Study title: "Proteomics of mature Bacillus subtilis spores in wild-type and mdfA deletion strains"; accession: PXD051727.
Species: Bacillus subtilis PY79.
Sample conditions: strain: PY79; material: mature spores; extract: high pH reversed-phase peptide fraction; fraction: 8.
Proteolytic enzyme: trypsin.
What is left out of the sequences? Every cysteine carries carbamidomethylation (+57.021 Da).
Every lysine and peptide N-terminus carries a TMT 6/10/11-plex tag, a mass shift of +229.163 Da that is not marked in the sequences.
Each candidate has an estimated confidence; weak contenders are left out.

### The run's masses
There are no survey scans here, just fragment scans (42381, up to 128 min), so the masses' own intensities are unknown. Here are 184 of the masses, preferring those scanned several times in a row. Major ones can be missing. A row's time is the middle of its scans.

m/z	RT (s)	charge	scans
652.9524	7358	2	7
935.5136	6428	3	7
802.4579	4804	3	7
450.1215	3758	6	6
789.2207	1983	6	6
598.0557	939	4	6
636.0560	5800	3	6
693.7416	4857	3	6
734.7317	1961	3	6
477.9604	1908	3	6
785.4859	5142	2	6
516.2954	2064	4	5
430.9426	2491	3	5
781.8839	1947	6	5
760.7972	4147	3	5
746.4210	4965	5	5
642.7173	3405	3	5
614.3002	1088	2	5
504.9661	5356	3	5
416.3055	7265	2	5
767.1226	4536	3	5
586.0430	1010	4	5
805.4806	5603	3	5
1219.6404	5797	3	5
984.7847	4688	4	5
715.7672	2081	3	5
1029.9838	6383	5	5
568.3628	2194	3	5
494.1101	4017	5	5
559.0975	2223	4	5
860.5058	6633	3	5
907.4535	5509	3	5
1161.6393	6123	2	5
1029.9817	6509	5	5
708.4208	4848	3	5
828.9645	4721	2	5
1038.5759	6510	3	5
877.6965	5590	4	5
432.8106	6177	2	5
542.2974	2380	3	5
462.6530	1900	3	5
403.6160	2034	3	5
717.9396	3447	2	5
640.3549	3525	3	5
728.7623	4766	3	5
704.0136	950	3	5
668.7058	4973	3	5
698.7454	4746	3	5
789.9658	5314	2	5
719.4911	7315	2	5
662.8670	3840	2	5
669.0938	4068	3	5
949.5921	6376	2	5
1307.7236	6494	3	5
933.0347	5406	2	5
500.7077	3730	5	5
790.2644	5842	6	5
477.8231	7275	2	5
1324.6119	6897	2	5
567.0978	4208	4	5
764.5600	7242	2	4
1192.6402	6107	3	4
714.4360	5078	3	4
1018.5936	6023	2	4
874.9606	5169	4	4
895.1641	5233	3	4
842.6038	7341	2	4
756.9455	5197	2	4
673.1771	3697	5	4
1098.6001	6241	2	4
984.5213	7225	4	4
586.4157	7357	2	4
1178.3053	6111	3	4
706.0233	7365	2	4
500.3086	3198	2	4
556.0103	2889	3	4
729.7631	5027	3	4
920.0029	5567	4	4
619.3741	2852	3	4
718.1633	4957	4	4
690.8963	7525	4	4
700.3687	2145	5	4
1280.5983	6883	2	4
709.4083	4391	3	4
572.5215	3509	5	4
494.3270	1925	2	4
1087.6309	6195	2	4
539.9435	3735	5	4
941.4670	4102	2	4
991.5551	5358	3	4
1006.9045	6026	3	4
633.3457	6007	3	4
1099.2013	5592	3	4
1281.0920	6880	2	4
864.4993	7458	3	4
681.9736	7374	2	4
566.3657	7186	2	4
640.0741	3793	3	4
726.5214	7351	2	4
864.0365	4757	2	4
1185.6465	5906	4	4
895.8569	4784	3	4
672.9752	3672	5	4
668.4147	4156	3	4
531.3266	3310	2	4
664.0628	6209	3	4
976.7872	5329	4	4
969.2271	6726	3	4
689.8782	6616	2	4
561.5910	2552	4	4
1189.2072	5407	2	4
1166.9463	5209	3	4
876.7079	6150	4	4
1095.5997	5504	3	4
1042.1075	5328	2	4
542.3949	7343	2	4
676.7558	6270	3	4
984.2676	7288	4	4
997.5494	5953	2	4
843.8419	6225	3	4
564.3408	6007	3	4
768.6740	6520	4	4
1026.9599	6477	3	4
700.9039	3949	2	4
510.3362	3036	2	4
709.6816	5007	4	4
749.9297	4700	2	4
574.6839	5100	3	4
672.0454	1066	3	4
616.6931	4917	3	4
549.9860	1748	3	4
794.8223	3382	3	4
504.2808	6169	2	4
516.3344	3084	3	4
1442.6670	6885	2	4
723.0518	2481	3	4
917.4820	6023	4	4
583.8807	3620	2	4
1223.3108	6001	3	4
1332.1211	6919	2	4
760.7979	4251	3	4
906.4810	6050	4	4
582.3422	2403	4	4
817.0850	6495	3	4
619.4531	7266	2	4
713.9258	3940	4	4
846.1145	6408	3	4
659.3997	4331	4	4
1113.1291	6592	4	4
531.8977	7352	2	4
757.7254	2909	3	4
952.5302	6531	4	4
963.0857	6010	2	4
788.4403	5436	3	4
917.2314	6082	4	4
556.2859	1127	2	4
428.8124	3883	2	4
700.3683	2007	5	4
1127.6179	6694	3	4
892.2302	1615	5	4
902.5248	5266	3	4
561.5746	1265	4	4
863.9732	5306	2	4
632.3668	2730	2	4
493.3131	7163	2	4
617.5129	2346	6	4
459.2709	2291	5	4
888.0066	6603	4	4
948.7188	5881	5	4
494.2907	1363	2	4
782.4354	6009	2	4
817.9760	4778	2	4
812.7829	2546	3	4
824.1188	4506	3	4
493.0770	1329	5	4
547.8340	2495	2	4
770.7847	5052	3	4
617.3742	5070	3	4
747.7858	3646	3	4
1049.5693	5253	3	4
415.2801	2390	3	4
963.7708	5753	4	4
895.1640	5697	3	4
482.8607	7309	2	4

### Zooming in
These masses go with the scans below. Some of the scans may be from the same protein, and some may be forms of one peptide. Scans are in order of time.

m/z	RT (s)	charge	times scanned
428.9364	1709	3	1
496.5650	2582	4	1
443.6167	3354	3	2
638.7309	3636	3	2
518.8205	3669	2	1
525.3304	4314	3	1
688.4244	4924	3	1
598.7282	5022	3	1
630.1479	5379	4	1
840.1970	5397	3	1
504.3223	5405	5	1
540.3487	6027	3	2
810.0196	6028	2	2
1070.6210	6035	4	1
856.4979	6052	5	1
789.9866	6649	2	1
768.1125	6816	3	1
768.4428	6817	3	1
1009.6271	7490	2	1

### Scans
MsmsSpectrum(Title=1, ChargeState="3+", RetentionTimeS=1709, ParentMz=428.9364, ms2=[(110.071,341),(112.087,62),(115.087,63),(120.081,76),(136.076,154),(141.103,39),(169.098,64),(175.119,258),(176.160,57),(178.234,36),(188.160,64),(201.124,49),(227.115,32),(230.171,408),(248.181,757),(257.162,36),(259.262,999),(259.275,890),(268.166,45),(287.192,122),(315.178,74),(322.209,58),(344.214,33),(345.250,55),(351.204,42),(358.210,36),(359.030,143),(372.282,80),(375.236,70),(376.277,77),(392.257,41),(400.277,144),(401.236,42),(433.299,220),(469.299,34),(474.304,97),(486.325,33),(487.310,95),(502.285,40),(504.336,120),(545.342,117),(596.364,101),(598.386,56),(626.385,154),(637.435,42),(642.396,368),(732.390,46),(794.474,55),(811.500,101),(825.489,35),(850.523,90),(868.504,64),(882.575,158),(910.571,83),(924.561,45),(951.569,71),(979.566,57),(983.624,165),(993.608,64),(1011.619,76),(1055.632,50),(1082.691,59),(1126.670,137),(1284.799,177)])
Rank 1: GLSRPAVTVR (0.99)
Source protein: Oligopeptide transport system permease protein OppB (oppB, P24138)
Ion assignments: y1 = 175.119, y3 = 375.236, y4 = 474.304, y5 = 545.342, y6 = 642.396, b1 = 287.192, b2 = 400.277, b3 = 487.310, b4++ = 322.209, b6 = 811.500, b7 = 910.571, b8 = 1011.619, y2-NH3 = 257.162, y3-NH3 = 358.210, y8-NH3 = 868.504, b3-H2O = 469.299, b4-NH3 = 626.385, b6-NH3 = 794.474, b8-H2O = 993.608, a2 = 372.282, a7 = 882.575, a8 = 983.624, precursor = 1284.799, internal PAV = 268.166, R-NH3 immonium = 112.087, cleaved tag = 230.171

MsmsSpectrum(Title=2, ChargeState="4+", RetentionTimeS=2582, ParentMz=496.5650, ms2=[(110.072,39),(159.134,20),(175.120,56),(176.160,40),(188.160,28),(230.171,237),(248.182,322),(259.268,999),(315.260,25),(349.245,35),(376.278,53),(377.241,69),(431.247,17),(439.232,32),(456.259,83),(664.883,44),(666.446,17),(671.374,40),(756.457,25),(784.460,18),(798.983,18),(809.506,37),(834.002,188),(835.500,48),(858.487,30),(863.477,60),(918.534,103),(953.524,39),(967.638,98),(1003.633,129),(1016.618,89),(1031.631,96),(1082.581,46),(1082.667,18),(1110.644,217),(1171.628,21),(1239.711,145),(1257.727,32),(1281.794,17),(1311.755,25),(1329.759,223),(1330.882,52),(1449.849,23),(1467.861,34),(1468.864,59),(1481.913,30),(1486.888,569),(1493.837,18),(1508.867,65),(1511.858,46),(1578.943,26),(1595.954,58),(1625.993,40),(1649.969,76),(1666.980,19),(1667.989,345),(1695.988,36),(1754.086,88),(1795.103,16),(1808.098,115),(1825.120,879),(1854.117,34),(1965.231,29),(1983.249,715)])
Rank 1: NSIKDSFKK (0.90)
Source protein: Lipoamide acyltransferase component of branched-chain alpha-keto acid dehydrogenase complex (bfmBB, P37942)
Ion assignments: y1 = 376.278, y4 = 967.638, y5 = 1082.667, b2 = 431.247, b5 = 1016.618, precursor = 1983.249, cleaved tag = 230.171

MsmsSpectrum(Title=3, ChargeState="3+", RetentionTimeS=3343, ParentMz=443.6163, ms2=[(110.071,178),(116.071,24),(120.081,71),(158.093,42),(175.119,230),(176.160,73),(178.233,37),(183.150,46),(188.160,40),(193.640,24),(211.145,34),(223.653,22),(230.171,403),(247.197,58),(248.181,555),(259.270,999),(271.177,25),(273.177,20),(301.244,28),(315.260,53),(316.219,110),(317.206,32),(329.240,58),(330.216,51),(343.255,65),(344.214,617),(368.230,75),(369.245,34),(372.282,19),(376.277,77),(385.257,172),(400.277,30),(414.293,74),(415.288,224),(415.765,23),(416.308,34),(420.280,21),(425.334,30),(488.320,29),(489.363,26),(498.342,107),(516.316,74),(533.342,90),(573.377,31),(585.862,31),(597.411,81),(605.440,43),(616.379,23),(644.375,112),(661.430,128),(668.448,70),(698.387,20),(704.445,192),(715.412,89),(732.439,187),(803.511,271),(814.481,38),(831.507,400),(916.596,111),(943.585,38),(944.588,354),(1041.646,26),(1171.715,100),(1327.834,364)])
Rank 1: RFQAVLPLR (0.99)
Source protein: DNA topoisomerase 4 subunit B (parE, Q59192)
Ion assignments: y1 = 175.119, y3 = 385.257, y4 = 498.342, y5 = 597.411, y6 = 668.448, y8 = 943.585, b1++ = 193.640, b2 = 533.342, b4 = 732.439, b5 = 831.507, b6 = 944.588, b7 = 1041.646, y1-NH3 = 158.093, y2-NH3 = 271.177, y3-NH3 = 368.230, b2-NH3 = 516.316, b3-NH3 = 644.375, b4-NH3 = 715.412, b5-NH3 = 814.481, a4 = 704.445, a5 = 803.511, a6 = 916.596, F immonium = 120.081, cleaved tag = 230.171

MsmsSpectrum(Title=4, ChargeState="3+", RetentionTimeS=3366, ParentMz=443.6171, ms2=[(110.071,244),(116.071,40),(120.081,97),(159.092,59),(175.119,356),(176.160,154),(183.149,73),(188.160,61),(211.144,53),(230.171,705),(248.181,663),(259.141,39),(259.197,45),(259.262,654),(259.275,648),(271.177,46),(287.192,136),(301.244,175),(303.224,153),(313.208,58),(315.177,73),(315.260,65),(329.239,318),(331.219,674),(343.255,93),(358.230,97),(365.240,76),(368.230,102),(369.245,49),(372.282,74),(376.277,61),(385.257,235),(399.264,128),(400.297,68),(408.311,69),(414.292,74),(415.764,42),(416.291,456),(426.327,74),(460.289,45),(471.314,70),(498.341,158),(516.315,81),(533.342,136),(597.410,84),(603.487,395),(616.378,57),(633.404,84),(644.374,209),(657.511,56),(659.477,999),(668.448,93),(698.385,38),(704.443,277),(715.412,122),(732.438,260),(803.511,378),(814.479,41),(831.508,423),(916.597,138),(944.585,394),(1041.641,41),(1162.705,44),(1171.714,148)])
Same precursor as scan 3 and at about the same time. Shared peaks include scan 3's b5, b6, b7, y1, y3, y4, y5 and y6.
Rank 1: RFQAVLPLR (0.99)
Source protein: DNA topoisomerase 4 subunit B (parE, Q59192)
Ion assignments: y1 = 175.119, y3 = 385.257, y4 = 498.341, y5 = 597.410, y6 = 668.448, b2 = 533.342, b4 = 732.438, b5 = 831.508, b6 = 944.585, b7 = 1041.641, y2-NH3 = 271.177, y3-NH3 = 368.230, b2-NH3 = 516.315, b3-NH3 = 644.374, b4-NH3 = 715.412, b5-NH3 = 814.479, a3 = 633.404, a4 = 704.443, a5 = 803.511, a6 = 916.597, F immonium = 120.081, cleaved tag = 230.171

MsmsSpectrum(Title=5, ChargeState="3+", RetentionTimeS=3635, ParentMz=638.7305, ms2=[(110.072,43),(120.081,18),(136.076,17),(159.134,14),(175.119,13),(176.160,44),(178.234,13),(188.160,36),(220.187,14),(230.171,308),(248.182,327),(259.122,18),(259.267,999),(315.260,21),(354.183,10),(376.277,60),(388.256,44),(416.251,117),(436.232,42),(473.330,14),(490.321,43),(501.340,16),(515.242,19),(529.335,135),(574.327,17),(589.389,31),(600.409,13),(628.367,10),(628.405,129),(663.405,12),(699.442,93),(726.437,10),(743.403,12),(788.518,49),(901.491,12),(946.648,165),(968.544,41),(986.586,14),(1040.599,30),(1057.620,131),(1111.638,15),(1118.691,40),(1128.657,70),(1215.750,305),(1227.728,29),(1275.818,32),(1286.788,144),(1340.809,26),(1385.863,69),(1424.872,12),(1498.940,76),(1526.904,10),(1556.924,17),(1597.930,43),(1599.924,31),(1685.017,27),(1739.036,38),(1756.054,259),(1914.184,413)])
Rank 1: WLVAPGDKVNK (0.99)
Source protein: Lipoamide acyltransferase component of branched-chain alpha-keto acid dehydrogenase complex (bfmBB, P37942)
Ion assignments: y1 = 376.277, y2 = 490.321, y3 = 589.389, y4 = 946.648, y6 = 1118.691, y7 = 1215.750, y8 = 1286.788, y9 = 1385.863, y10 = 1498.940, b1 = 416.251, b2 = 529.335, b3 = 628.405, b4 = 699.442, b7 = 968.544, b8++ = 663.405, b9 = 1424.872, a1 = 388.256, a2 = 501.340, a3 = 600.409, precursor = 1914.184, internal PGDKV = 726.437, cleaved tag = 230.171

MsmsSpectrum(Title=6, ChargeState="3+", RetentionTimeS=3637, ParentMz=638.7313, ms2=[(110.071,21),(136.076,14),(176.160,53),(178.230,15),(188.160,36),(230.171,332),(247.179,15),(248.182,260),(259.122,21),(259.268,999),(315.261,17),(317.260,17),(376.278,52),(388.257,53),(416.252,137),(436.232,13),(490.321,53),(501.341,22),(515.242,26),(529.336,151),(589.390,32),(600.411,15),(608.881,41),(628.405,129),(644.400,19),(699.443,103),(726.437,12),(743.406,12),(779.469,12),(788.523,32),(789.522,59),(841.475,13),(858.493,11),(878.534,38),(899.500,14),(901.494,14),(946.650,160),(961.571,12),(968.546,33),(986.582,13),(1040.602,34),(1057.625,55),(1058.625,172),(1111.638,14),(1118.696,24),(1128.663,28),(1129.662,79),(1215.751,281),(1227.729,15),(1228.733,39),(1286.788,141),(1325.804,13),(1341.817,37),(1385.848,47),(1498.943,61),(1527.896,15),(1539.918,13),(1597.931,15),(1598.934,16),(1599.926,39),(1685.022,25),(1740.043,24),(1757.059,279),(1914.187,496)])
Same precursor as scan 5 and at about the same time. The peaks in common include scan 5's y2, y3, y4, y6, y7, y8, y9 and y10.
Rank 1: WLVAPGDKVNK (0.99)
Source protein: Lipoamide acyltransferase component of branched-chain alpha-keto acid dehydrogenase complex (bfmBB, P37942)
Ion assignments: y1 = 376.278, y2 = 490.321, y3 = 589.390, y4 = 946.650, y6 = 1118.696, y7 = 1215.751, y8 = 1286.788, y9 = 1385.848, y10 = 1498.943, b1 = 416.252, b2 = 529.336, b3 = 628.405, b4 = 699.443, b7 = 968.546, b8 = 1325.804, a1 = 388.257, a2 = 501.341, a3 = 600.411, precursor = 1914.187, internal PGDKV = 726.437, cleaved tag = 230.171

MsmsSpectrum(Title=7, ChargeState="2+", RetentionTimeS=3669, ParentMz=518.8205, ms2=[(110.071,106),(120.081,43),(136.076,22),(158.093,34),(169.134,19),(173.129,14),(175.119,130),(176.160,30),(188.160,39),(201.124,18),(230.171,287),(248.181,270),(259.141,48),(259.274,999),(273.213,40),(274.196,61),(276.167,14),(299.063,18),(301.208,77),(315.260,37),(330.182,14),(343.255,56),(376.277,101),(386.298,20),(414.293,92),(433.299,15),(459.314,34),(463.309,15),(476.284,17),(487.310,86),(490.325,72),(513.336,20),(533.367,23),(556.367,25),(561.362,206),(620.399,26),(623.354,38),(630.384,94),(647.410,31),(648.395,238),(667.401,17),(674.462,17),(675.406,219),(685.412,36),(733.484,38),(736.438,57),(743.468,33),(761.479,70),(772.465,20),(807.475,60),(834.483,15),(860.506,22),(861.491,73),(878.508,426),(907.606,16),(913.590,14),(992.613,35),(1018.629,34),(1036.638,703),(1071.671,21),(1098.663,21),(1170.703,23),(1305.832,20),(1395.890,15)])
Rank 1: ALFSLTR (0.99)
Source protein: Response regulator aspartate phosphatase B (rapB, P70962)
Ion assignments: y1 = 175.119, y2 = 276.167, y4 = 476.284, y5 = 623.354, y6 = 736.438, b1 = 301.208, b2 = 414.293, b3 = 561.362, b4 = 648.395, b5 = 761.479, y1-NH3 = 158.093, y2-NH3 = 259.141, b4-H2O = 630.384, b5-H2O = 743.468, a1 = 273.213, a2 = 386.298, a3 = 533.367, a4 = 620.399, a5 = 733.484, precursor = 1036.638, F immonium = 120.081, cleaved tag = 230.171

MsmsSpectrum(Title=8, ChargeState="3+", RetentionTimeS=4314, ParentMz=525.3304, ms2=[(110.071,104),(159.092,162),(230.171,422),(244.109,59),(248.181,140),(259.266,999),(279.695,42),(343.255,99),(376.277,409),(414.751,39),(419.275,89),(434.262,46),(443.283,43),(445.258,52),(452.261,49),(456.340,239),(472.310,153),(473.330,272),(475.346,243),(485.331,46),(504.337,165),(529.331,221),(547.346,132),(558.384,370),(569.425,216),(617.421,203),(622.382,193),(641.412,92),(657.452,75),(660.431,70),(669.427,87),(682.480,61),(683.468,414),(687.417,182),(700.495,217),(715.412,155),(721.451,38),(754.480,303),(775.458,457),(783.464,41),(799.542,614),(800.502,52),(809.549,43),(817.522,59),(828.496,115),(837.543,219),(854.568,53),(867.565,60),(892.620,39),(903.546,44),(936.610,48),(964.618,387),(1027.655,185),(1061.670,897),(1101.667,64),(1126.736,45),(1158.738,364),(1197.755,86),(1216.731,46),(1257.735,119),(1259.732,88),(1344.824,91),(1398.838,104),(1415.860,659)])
Rank 1: FGLLDIGRPK (0.99)
Source protein: Putative NADP-dependent oxidoreductase YfmJ (yfmJ, O34812)
Ion assignments: y1 = 376.277, y2 = 473.330, y5 = 799.542, y7 = 1027.655, y9 = 1197.755, b2 = 434.262, b3 = 547.346, b4 = 660.431, b5 = 775.458, b8 = 1101.667, y4-NH3 = 669.427, b3-H2O = 529.331, cleaved tag = 230.171

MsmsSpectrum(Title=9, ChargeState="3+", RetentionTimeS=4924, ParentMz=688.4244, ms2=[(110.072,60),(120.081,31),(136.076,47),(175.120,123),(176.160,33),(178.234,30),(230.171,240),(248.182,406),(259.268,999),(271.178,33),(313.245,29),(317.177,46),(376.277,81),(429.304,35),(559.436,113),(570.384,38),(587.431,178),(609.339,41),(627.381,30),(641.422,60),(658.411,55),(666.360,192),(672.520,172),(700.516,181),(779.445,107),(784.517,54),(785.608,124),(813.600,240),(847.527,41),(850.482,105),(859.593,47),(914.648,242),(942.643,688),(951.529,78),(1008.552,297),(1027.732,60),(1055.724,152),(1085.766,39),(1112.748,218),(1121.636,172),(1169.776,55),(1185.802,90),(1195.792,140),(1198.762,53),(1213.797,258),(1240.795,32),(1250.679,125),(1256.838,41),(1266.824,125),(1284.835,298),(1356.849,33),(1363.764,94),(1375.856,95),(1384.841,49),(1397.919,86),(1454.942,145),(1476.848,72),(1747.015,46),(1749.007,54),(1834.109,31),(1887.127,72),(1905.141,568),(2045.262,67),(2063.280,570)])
Rank 1: KILEIGTAIGYSAIR (0.99)
Source protein: tRNA 5-hydroxyuridine methyltransferase (trmR, O32036)
Ion assignments: y1 = 175.120, y5 = 609.339, y6 = 666.360, y7 = 779.445, y8 = 850.482, y9 = 951.529, y10 = 1008.552, y11 = 1121.636, y12 = 1250.679, y13 = 1363.764, y14 = 1476.848, b1 = 587.431, b2 = 700.516, b3 = 813.600, b4 = 942.643, b5 = 1055.724, b6 = 1112.748, b7 = 1213.797, b8 = 1284.835, b9 = 1397.919, b10 = 1454.942, y2-NH3 = 271.178, b7-H2O = 1195.792, b8-H2O = 1266.824, a1 = 559.436, a2 = 672.520, a3 = 785.608, a4 = 914.648, a5 = 1027.732, a7 = 1185.802, a8 = 1256.838, precursor = 2063.280, Y immonium = 136.076, cleaved tag = 230.171

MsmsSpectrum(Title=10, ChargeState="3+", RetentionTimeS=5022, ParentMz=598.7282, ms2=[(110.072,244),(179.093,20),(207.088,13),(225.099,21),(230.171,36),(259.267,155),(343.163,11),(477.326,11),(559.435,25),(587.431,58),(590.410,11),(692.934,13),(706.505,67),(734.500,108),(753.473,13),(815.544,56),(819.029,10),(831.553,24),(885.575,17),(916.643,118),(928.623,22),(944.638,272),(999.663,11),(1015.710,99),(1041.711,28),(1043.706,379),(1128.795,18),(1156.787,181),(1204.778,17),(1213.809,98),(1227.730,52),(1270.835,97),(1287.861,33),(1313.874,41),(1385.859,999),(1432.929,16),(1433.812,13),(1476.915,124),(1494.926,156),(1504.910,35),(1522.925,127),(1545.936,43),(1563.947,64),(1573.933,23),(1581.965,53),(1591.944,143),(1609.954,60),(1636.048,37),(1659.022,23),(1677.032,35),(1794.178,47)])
Rank 1: IKDLLYLTK (0.90)
Source protein: Sensor histidine kinase CssS (cssS, O32193)
Ion assignments: y2 = 477.326, y3 = 590.410, y4 = 753.473, b3 = 815.544, b4 = 928.623, b5 = 1041.711, b6 = 1204.778, precursor = 1794.178, cleaved tag = 230.171

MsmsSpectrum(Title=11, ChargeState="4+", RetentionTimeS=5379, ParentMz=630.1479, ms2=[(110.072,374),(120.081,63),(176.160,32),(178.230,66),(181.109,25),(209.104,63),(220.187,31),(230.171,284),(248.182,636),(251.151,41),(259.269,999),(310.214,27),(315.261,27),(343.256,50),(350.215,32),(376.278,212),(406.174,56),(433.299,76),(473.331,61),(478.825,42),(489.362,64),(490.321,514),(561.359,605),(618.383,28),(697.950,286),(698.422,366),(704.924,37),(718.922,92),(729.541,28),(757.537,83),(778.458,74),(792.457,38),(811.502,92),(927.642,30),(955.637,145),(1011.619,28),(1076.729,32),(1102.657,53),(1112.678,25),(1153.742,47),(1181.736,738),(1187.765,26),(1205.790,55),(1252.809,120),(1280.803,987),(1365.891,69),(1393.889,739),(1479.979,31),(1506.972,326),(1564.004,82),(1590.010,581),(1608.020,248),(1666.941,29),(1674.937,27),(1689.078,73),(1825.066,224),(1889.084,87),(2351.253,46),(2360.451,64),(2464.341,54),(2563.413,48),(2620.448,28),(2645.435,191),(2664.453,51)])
Rank 1: LGKPTPEVILTVLHAGGK (0.99)
Source protein: DNA topoisomerase 4 subunit B (parE, Q59192)
Ion assignments: y1 = 376.278, y2 = 433.299, y3 = 490.321, y4 = 561.359, y5 = 698.422, y6 = 811.502, y8 = 1011.619, b1 = 343.256, b3 = 757.537, b5 = 955.637, b7 = 1181.736, b8 = 1280.803, b9 = 1393.889, b10 = 1506.972, b11 = 1608.020, b11-H2O = 1590.010, b12-H2O = 1689.078, a1 = 315.261, a3 = 729.541, a5 = 927.642, a7 = 1153.742, a8 = 1252.809, a9 = 1365.891, internal HA-CO = 181.109, internal HA = 209.104, internal LH = 251.151, H immonium = 110.072, cleaved tag = 230.171

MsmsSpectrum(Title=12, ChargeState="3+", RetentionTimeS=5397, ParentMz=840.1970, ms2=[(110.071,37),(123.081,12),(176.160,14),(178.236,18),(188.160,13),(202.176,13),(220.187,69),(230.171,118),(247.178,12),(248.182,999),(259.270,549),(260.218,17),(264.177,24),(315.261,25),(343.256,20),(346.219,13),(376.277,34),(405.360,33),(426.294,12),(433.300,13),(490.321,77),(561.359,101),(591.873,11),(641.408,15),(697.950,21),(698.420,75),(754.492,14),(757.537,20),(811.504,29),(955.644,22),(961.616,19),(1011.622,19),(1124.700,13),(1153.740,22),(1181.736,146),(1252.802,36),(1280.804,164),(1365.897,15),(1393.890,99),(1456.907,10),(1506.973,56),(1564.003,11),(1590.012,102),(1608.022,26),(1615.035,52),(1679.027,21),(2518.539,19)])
Rank 1: LGKPTPEVILTVLHAGGK selected as M+1 (0.99)
Source protein: DNA topoisomerase 4 subunit B (parE, Q59192)
Ion assignments: y1 = 376.277, y2 = 433.300, y3 = 490.321, y4 = 561.359, y5 = 698.420, y6 = 811.504, y8 = 1011.622, y9 = 1124.700, b1 = 343.256, b3 = 757.537, b5 = 955.644, b7 = 1181.736, b8 = 1280.804, b9 = 1393.890, b10 = 1506.973, b11 = 1608.022, b11-H2O = 1590.012, a1 = 315.261, a7 = 1153.740, a8 = 1252.802, a9 = 1365.897, H immonium = 110.071, cleaved tag = 230.171

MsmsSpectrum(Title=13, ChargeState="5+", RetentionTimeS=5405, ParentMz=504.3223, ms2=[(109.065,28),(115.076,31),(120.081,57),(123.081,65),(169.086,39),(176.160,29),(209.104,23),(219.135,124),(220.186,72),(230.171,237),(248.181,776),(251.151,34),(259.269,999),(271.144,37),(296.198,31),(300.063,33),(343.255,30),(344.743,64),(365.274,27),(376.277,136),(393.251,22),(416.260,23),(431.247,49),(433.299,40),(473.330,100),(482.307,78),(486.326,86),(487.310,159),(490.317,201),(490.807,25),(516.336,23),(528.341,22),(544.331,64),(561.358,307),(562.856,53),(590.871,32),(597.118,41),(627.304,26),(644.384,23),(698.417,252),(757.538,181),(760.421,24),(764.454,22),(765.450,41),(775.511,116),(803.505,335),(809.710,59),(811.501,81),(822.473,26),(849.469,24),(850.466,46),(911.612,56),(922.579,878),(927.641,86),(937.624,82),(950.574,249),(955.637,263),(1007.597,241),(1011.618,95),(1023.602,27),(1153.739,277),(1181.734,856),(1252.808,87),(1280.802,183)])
Same neutral mass as scan 11, at another charge and at about the same time. Recurring here: that scan's b8, y1, y2, y3, y4, y5, y6 and y8.
Rank 1: LGKPTPEVILTVLHAGGK (0.99)
Source protein: DNA topoisomerase 4 subunit B (parE, Q59192)
Ion assignments: y1 = 376.277, y2 = 433.299, y3 = 490.317, y4 = 561.358, y5 = 698.417, y6 = 811.501, y8 = 1011.618, y9++ = 562.856, b1 = 343.255, b3 = 757.538, b5 = 955.637, b7 = 1181.734, b8 = 1280.802, y4-NH3 = 544.331, b5-H2O = 937.624, a5 = 927.641, a7 = 1153.739, a8 = 1252.808, cleaved tag = 230.171

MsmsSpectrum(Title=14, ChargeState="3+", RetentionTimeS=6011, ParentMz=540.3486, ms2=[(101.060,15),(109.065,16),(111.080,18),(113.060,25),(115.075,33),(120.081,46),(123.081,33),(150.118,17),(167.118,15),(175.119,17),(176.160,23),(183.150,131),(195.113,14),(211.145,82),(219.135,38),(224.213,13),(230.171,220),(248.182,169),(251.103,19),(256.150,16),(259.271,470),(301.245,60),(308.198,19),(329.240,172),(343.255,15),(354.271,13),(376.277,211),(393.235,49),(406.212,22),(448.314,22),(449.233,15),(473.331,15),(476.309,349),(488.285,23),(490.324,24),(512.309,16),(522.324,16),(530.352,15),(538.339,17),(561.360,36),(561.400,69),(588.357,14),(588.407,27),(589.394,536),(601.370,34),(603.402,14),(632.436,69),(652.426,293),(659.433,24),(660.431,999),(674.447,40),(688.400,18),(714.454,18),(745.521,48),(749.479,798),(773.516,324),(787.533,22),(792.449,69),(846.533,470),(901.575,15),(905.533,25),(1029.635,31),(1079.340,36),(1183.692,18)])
Rank 1: VFIALPPLYK (0.99)
Source protein: DNA topoisomerase 4 subunit B (parE, Q59192)
Ion assignments: y1 = 376.277, y3 = 652.426, y4 = 749.479, y5 = 846.533, b1 = 329.240, b2 = 476.309, b3 = 589.394, b4 = 660.431, b5 = 773.516, a1 = 301.245, a2 = 448.314, a3 = 561.400, a4 = 632.436, a5 = 745.521, internal PP-CO = 167.118, internal LP-CO = 183.150, internal PP = 195.113, internal LP = 211.145, internal LPP = 308.198, F immonium = 120.081, cleaved tag = 230.171

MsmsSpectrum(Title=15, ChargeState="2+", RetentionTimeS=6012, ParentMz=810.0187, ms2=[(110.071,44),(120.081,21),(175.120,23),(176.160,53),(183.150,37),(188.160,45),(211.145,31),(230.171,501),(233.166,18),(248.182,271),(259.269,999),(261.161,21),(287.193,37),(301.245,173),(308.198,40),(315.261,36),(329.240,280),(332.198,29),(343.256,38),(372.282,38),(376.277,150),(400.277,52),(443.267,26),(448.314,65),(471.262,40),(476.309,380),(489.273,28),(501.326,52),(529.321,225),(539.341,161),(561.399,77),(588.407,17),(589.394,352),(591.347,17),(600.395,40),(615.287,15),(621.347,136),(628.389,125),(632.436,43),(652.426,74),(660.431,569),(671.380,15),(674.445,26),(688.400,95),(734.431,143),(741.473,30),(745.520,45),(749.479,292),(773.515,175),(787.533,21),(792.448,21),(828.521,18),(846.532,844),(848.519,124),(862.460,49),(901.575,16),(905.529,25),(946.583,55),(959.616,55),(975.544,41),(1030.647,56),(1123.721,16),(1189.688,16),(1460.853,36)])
The same neutral mass as scan 14, in a different charge state and at about the same time. Shared peaks include that scan's b2, b3, b4, b5, y1, y3, y4 and y5.
Rank 1: VFIALPPLYK (0.99)
Source protein: DNA topoisomerase 4 subunit B (parE, Q59192)
Ion assignments: y1 = 376.277, y2 = 539.341, y3 = 652.426, y4 = 749.479, y5 = 846.532, y6 = 959.616, y7 = 1030.647, b1 = 329.240, b2 = 476.309, b3 = 589.394, b4 = 660.431, b5 = 773.515, a1 = 301.245, a2 = 448.314, a3 = 561.399, a4 = 632.436, a5 = 745.520, internal LP-CO = 183.150, internal LP = 211.145, internal FI-CO = 233.166, internal FI = 261.161, internal LPP = 308.198, internal FIA = 332.198, internal PPLY = 471.262, F immonium = 120.081, cleaved tag = 230.171

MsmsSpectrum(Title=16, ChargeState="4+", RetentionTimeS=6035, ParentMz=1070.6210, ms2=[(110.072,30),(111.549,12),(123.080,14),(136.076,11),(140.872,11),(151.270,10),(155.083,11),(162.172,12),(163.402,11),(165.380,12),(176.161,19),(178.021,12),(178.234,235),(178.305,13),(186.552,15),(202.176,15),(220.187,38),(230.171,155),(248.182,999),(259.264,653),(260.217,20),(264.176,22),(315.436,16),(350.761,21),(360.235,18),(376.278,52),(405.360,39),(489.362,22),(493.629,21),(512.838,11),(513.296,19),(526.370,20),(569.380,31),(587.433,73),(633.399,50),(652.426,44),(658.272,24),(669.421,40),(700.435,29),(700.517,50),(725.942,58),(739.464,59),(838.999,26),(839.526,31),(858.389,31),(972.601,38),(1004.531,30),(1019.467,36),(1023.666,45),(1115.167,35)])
Rank 1: KLPPEIEANLNAHYGLDKPLFVQYVSYLK selected as M+3 (0.75); else KLPPEIEANLN(deam)AHYGLDKPLFVQYVSYLK selected as M+2 (0.10); else KLPPEIEANLNAHYGLDKPLFVQ(deam)YVSYLK selected as M+2 (0.05)
Either deamidation, or the instrument picked a heavier isotope.
Source protein: Oligopeptide transport system permease protein OppB (oppB, P24138)
Ion assignments for the leading candidate: y1 = 376.278, y2 = 489.362, y3 = 652.426, y4 = 739.464, b1 = 587.433, b2 = 700.517, b2++ = 350.761, b5 = 1023.666, b7++ = 633.399, b9++ = 725.942, H immonium = 110.072, Y immonium = 136.076, cleaved tag = 230.171

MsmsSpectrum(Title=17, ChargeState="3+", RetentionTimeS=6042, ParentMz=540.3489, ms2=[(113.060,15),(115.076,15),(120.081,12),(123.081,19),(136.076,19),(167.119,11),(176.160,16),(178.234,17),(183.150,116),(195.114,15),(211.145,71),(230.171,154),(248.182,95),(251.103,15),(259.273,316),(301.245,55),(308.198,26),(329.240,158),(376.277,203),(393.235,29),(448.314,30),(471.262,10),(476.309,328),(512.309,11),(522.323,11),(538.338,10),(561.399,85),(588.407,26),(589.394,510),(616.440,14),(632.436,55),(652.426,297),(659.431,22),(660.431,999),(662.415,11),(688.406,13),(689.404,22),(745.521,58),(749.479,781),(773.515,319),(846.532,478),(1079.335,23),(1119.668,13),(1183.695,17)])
The same precursor as scan 14. Recurring here: scan 14's b2, b3, b4, b5, y1, y3, y4 and y5.
Rank 1: VFIALPPLYK (0.99)
Source protein: DNA topoisomerase 4 subunit B (parE, Q59192)
Ion assignments: y1 = 376.277, y3 = 652.426, y4 = 749.479, y5 = 846.532, b1 = 329.240, b2 = 476.309, b3 = 589.394, b4 = 660.431, b5 = 773.515, a1 = 301.245, a2 = 448.314, a3 = 561.399, a4 = 632.436, a5 = 745.521, internal PP-CO = 167.119, internal LP-CO = 183.150, internal PP = 195.114, internal LP = 211.145, internal LPP = 308.198, internal PPLY = 471.262, F immonium = 120.081, Y immonium = 136.076, cleaved tag = 230.171

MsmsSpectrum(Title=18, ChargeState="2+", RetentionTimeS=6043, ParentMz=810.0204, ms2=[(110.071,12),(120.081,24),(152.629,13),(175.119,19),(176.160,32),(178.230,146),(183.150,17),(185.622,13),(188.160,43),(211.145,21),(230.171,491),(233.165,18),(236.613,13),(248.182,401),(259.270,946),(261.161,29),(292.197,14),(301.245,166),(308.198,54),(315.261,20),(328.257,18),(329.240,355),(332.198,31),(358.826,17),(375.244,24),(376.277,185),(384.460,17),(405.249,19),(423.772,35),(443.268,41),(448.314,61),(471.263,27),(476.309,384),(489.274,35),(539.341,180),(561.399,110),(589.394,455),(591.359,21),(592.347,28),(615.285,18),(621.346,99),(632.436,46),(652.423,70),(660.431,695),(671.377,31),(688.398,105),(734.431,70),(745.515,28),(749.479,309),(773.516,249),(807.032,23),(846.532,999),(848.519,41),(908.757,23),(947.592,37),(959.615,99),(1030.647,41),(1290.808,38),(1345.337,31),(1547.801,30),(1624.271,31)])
The same neutral mass as scan 17, at another charge and at about the same time. Shared peaks include that scan's b2, b3, b4, b5, y1, y3, y4 and y5.
Rank 1: VFIALPPLYK (0.99)
Source protein: DNA topoisomerase 4 subunit B (parE, Q59192)
Ion assignments: y1 = 376.277, y2 = 539.341, y3 = 652.423, y4 = 749.479, y5 = 846.532, y5++ = 423.772, y6 = 959.615, y7 = 1030.647, y9 = 1290.808, b1 = 329.240, b2 = 476.309, b3 = 589.394, b4 = 660.431, b5 = 773.516, a1 = 301.245, a2 = 448.314, a3 = 561.399, a4 = 632.436, internal LP-CO = 183.150, internal LP = 211.145, internal FI-CO = 233.165, internal FI = 261.161, internal LPP = 308.198, internal FIA = 332.198, internal PPLY = 471.263, F immonium = 120.081, cleaved tag = 230.171

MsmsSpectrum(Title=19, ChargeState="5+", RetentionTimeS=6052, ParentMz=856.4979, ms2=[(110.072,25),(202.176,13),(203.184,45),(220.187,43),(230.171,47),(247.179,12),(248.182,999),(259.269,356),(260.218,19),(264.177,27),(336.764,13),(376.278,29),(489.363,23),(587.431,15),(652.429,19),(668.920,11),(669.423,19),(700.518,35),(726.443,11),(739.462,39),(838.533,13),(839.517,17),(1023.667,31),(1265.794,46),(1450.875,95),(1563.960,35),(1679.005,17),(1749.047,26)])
Rank 1: KLPPEIEANLNAHYGLDKPLFVQYVSYLK selected as M+2 (0.95)
Source protein: Oligopeptide transport system permease protein OppB (oppB, P24138)
Ion assignments: y1 = 376.278, y2 = 489.363, y3 = 652.429, y4 = 739.462, y5 = 838.533, b1 = 587.431, b2 = 700.518, b5 = 1023.667, b7 = 1265.794, b8++ = 668.920, b9 = 1450.875, b10 = 1563.960, b12 = 1749.047, H immonium = 110.072, cleaved tag = 230.171, b8++ iso1 = 669.423

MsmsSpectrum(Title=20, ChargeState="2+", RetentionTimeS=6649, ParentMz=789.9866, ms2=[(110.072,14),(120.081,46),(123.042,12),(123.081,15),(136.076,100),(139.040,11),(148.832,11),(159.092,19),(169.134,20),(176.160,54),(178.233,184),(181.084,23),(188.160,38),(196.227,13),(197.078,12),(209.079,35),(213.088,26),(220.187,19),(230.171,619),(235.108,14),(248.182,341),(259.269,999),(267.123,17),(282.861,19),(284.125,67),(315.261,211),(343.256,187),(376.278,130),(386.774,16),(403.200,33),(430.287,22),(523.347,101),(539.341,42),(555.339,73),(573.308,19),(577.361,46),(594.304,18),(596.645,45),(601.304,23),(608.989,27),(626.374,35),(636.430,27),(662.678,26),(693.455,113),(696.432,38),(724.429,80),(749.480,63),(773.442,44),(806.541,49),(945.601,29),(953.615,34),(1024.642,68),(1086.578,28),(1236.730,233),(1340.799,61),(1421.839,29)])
Rank 1: IPDAFLGLFK (0.99)
Source protein: Putative NADP-dependent oxidoreductase YfmJ (yfmJ, O34812)
Ion assignments: y1 = 376.278, y2 = 523.347, y3 = 636.430, y4 = 693.455, y5 = 806.541, y6 = 953.615, y7 = 1024.642, y9 = 1236.730, b1 = 343.256, b3 = 555.339, b4 = 626.374, b5 = 773.442, a1 = 315.261, internal PDA = 284.125, internal PDAFLG = 601.304, F immonium = 120.081, cleaved tag = 230.171

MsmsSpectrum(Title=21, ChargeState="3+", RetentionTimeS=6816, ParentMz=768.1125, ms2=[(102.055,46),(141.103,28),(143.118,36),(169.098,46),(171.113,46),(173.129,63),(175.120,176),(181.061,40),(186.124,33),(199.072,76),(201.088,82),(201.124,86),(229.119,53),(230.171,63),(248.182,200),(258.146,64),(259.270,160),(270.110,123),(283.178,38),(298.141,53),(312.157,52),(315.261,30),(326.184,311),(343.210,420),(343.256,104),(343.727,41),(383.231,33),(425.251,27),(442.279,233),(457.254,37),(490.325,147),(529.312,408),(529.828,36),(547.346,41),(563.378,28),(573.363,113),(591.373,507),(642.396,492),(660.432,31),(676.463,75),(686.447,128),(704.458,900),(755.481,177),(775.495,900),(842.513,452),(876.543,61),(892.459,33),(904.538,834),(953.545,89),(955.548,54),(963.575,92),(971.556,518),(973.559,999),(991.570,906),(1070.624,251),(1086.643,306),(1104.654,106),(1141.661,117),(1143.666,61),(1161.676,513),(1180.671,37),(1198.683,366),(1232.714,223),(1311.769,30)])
Rank 1: LFTIAESLGAVESLISVPAR (0.99)
Source protein: Cystathionine gamma-lyase (mccB, O05394)
Ion assignments: y1 = 175.120, y3 = 343.210, y4 = 442.279, y5 = 529.312, y6 = 642.396, y7 = 755.481, y8 = 842.513, y9 = 971.556, y10 = 1070.624, y11 = 1141.661, y12 = 1198.683, y13 = 1311.769, b1 = 343.256, b2 = 490.325, b3 = 591.373, b4 = 704.458, b5 = 775.495, b6 = 904.538, b7 = 991.570, b8 = 1104.654, b9 = 1161.676, b10 = 1232.714, y3-NH3 = 326.184, y4-NH3 = 425.251, y9-H2O = 953.545, y12-H2O = 1180.671, b3-H2O = 573.363, b4-H2O = 686.447, b7-H2O = 973.559, b8-H2O = 1086.643, b9-H2O = 1143.666, a1 = 315.261, a3 = 563.378, a4 = 676.463, a6 = 876.543, a7 = 963.575, internal PA-CO = 141.103, internal LG-CO = 143.118, internal PA = 169.098, internal LG = 171.113, internal SL-CO = 173.129, internal AE = 201.088, internal SL = 201.124, internal VE = 229.119, internal SLG = 258.146, E immonium = 102.055, cleaved tag = 230.171

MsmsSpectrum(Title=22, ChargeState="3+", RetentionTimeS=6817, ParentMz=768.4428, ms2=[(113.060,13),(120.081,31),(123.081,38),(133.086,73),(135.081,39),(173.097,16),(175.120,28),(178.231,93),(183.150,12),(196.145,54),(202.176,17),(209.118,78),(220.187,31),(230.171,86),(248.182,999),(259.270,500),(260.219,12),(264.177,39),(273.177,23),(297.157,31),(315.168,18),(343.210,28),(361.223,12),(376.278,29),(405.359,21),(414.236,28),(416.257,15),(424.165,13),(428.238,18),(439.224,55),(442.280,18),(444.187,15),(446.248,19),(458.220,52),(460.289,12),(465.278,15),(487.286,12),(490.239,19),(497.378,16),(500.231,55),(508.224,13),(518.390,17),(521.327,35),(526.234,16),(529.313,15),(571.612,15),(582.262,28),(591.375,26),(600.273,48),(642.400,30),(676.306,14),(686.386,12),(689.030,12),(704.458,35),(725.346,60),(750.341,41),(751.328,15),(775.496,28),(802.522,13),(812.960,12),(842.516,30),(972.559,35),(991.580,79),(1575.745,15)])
Rank 1: LFTIAESLGAVESLISVPAR selected as M+1 (0.90)
Source protein: Cystathionine gamma-lyase (mccB, O05394)
Ion assignments: y1 = 175.120, y3 = 343.210, y4 = 442.280, y5 = 529.313, y6 = 642.400, y8 = 842.516, b3 = 591.375, b4 = 704.458, b5 = 775.496, b7 = 991.580, F immonium = 120.081, cleaved tag = 230.171

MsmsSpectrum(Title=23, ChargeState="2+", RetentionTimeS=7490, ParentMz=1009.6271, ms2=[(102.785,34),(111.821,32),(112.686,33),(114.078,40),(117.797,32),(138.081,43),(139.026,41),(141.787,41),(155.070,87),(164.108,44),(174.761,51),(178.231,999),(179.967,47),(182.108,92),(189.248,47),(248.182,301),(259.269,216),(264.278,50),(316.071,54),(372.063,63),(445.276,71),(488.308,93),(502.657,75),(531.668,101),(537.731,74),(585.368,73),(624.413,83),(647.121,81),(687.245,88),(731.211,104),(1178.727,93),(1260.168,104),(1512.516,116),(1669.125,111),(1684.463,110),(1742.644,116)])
Rank 1: no reliable match

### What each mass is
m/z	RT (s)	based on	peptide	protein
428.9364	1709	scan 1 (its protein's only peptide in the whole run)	GLSRPAVTVR	oppB (rests on one peptide)
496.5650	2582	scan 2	NSIKDSFKK	bfmBB
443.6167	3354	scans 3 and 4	RFQAVLPLR	parE
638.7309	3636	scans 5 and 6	WLVAPGDKVNK	bfmBB
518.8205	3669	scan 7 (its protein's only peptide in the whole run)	ALFSLTR	rapB (rests on one peptide)
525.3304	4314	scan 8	FGLLDIGRPK	yfmJ
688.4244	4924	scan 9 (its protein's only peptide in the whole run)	KILEIGTAIGYSAIR	trmR (rests on one peptide)
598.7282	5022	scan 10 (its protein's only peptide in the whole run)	IKDLLYLTK	cssS (rests on one peptide)
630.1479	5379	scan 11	LGKPTPEVILTVLHAGGK	parE
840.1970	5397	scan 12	LGKPTPEVILTVLHAGGK selected as M+1	parE
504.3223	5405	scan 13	LGKPTPEVILTVLHAGGK	parE
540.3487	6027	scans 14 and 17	VFIALPPLYK	parE
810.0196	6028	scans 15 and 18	VFIALPPLYK	parE
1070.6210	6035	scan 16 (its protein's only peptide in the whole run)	KLPPEIEANLNAHYGLDKPLFVQYVSYLK selected as M+3 (uncertain)	oppB (rests on one peptide)
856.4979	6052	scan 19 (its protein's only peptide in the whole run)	KLPPEIEANLNAHYGLDKPLFVQYVSYLK selected as M+2	oppB (rests on one peptide)
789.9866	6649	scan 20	IPDAFLGLFK	yfmJ
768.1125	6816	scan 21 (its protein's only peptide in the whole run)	LFTIAESLGAVESLISVPAR	mccB (rests on one peptide)
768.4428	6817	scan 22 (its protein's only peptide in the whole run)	LFTIAESLGAVESLISVPAR selected as M+1	mccB (rests on one peptide)
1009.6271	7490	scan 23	not assigned	-

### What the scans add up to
- Scans 1, 16 and 19: 2 peptides of Oligopeptide transport system permease protein OppB (oppB, P24138). These scans cover residues 40-68 and 211-220 of its 311 residues.
- Scans 2, 5 and 6: 2 peptides of Lipoamide acyltransferase component of branched-chain alpha-keto acid dehydrogenase complex (bfmBB, P37942). These scans cover residues 23-33 and 236-244 of its 424 residues.
- Scans 3, 4, 11, 12, 13, 14, 15, 17 and 18: 3 peptides of DNA topoisomerase 4 subunit B (parE, Q59192). These scans cover residues 88-105, 444-452 and 531-540 of its 655 residues.
- Scans 8 and 20: 2 peptides of Putative NADP-dependent oxidoreductase YfmJ (yfmJ, O34812). These scans cover residues 135-144 and 315-324 of its 339 residues.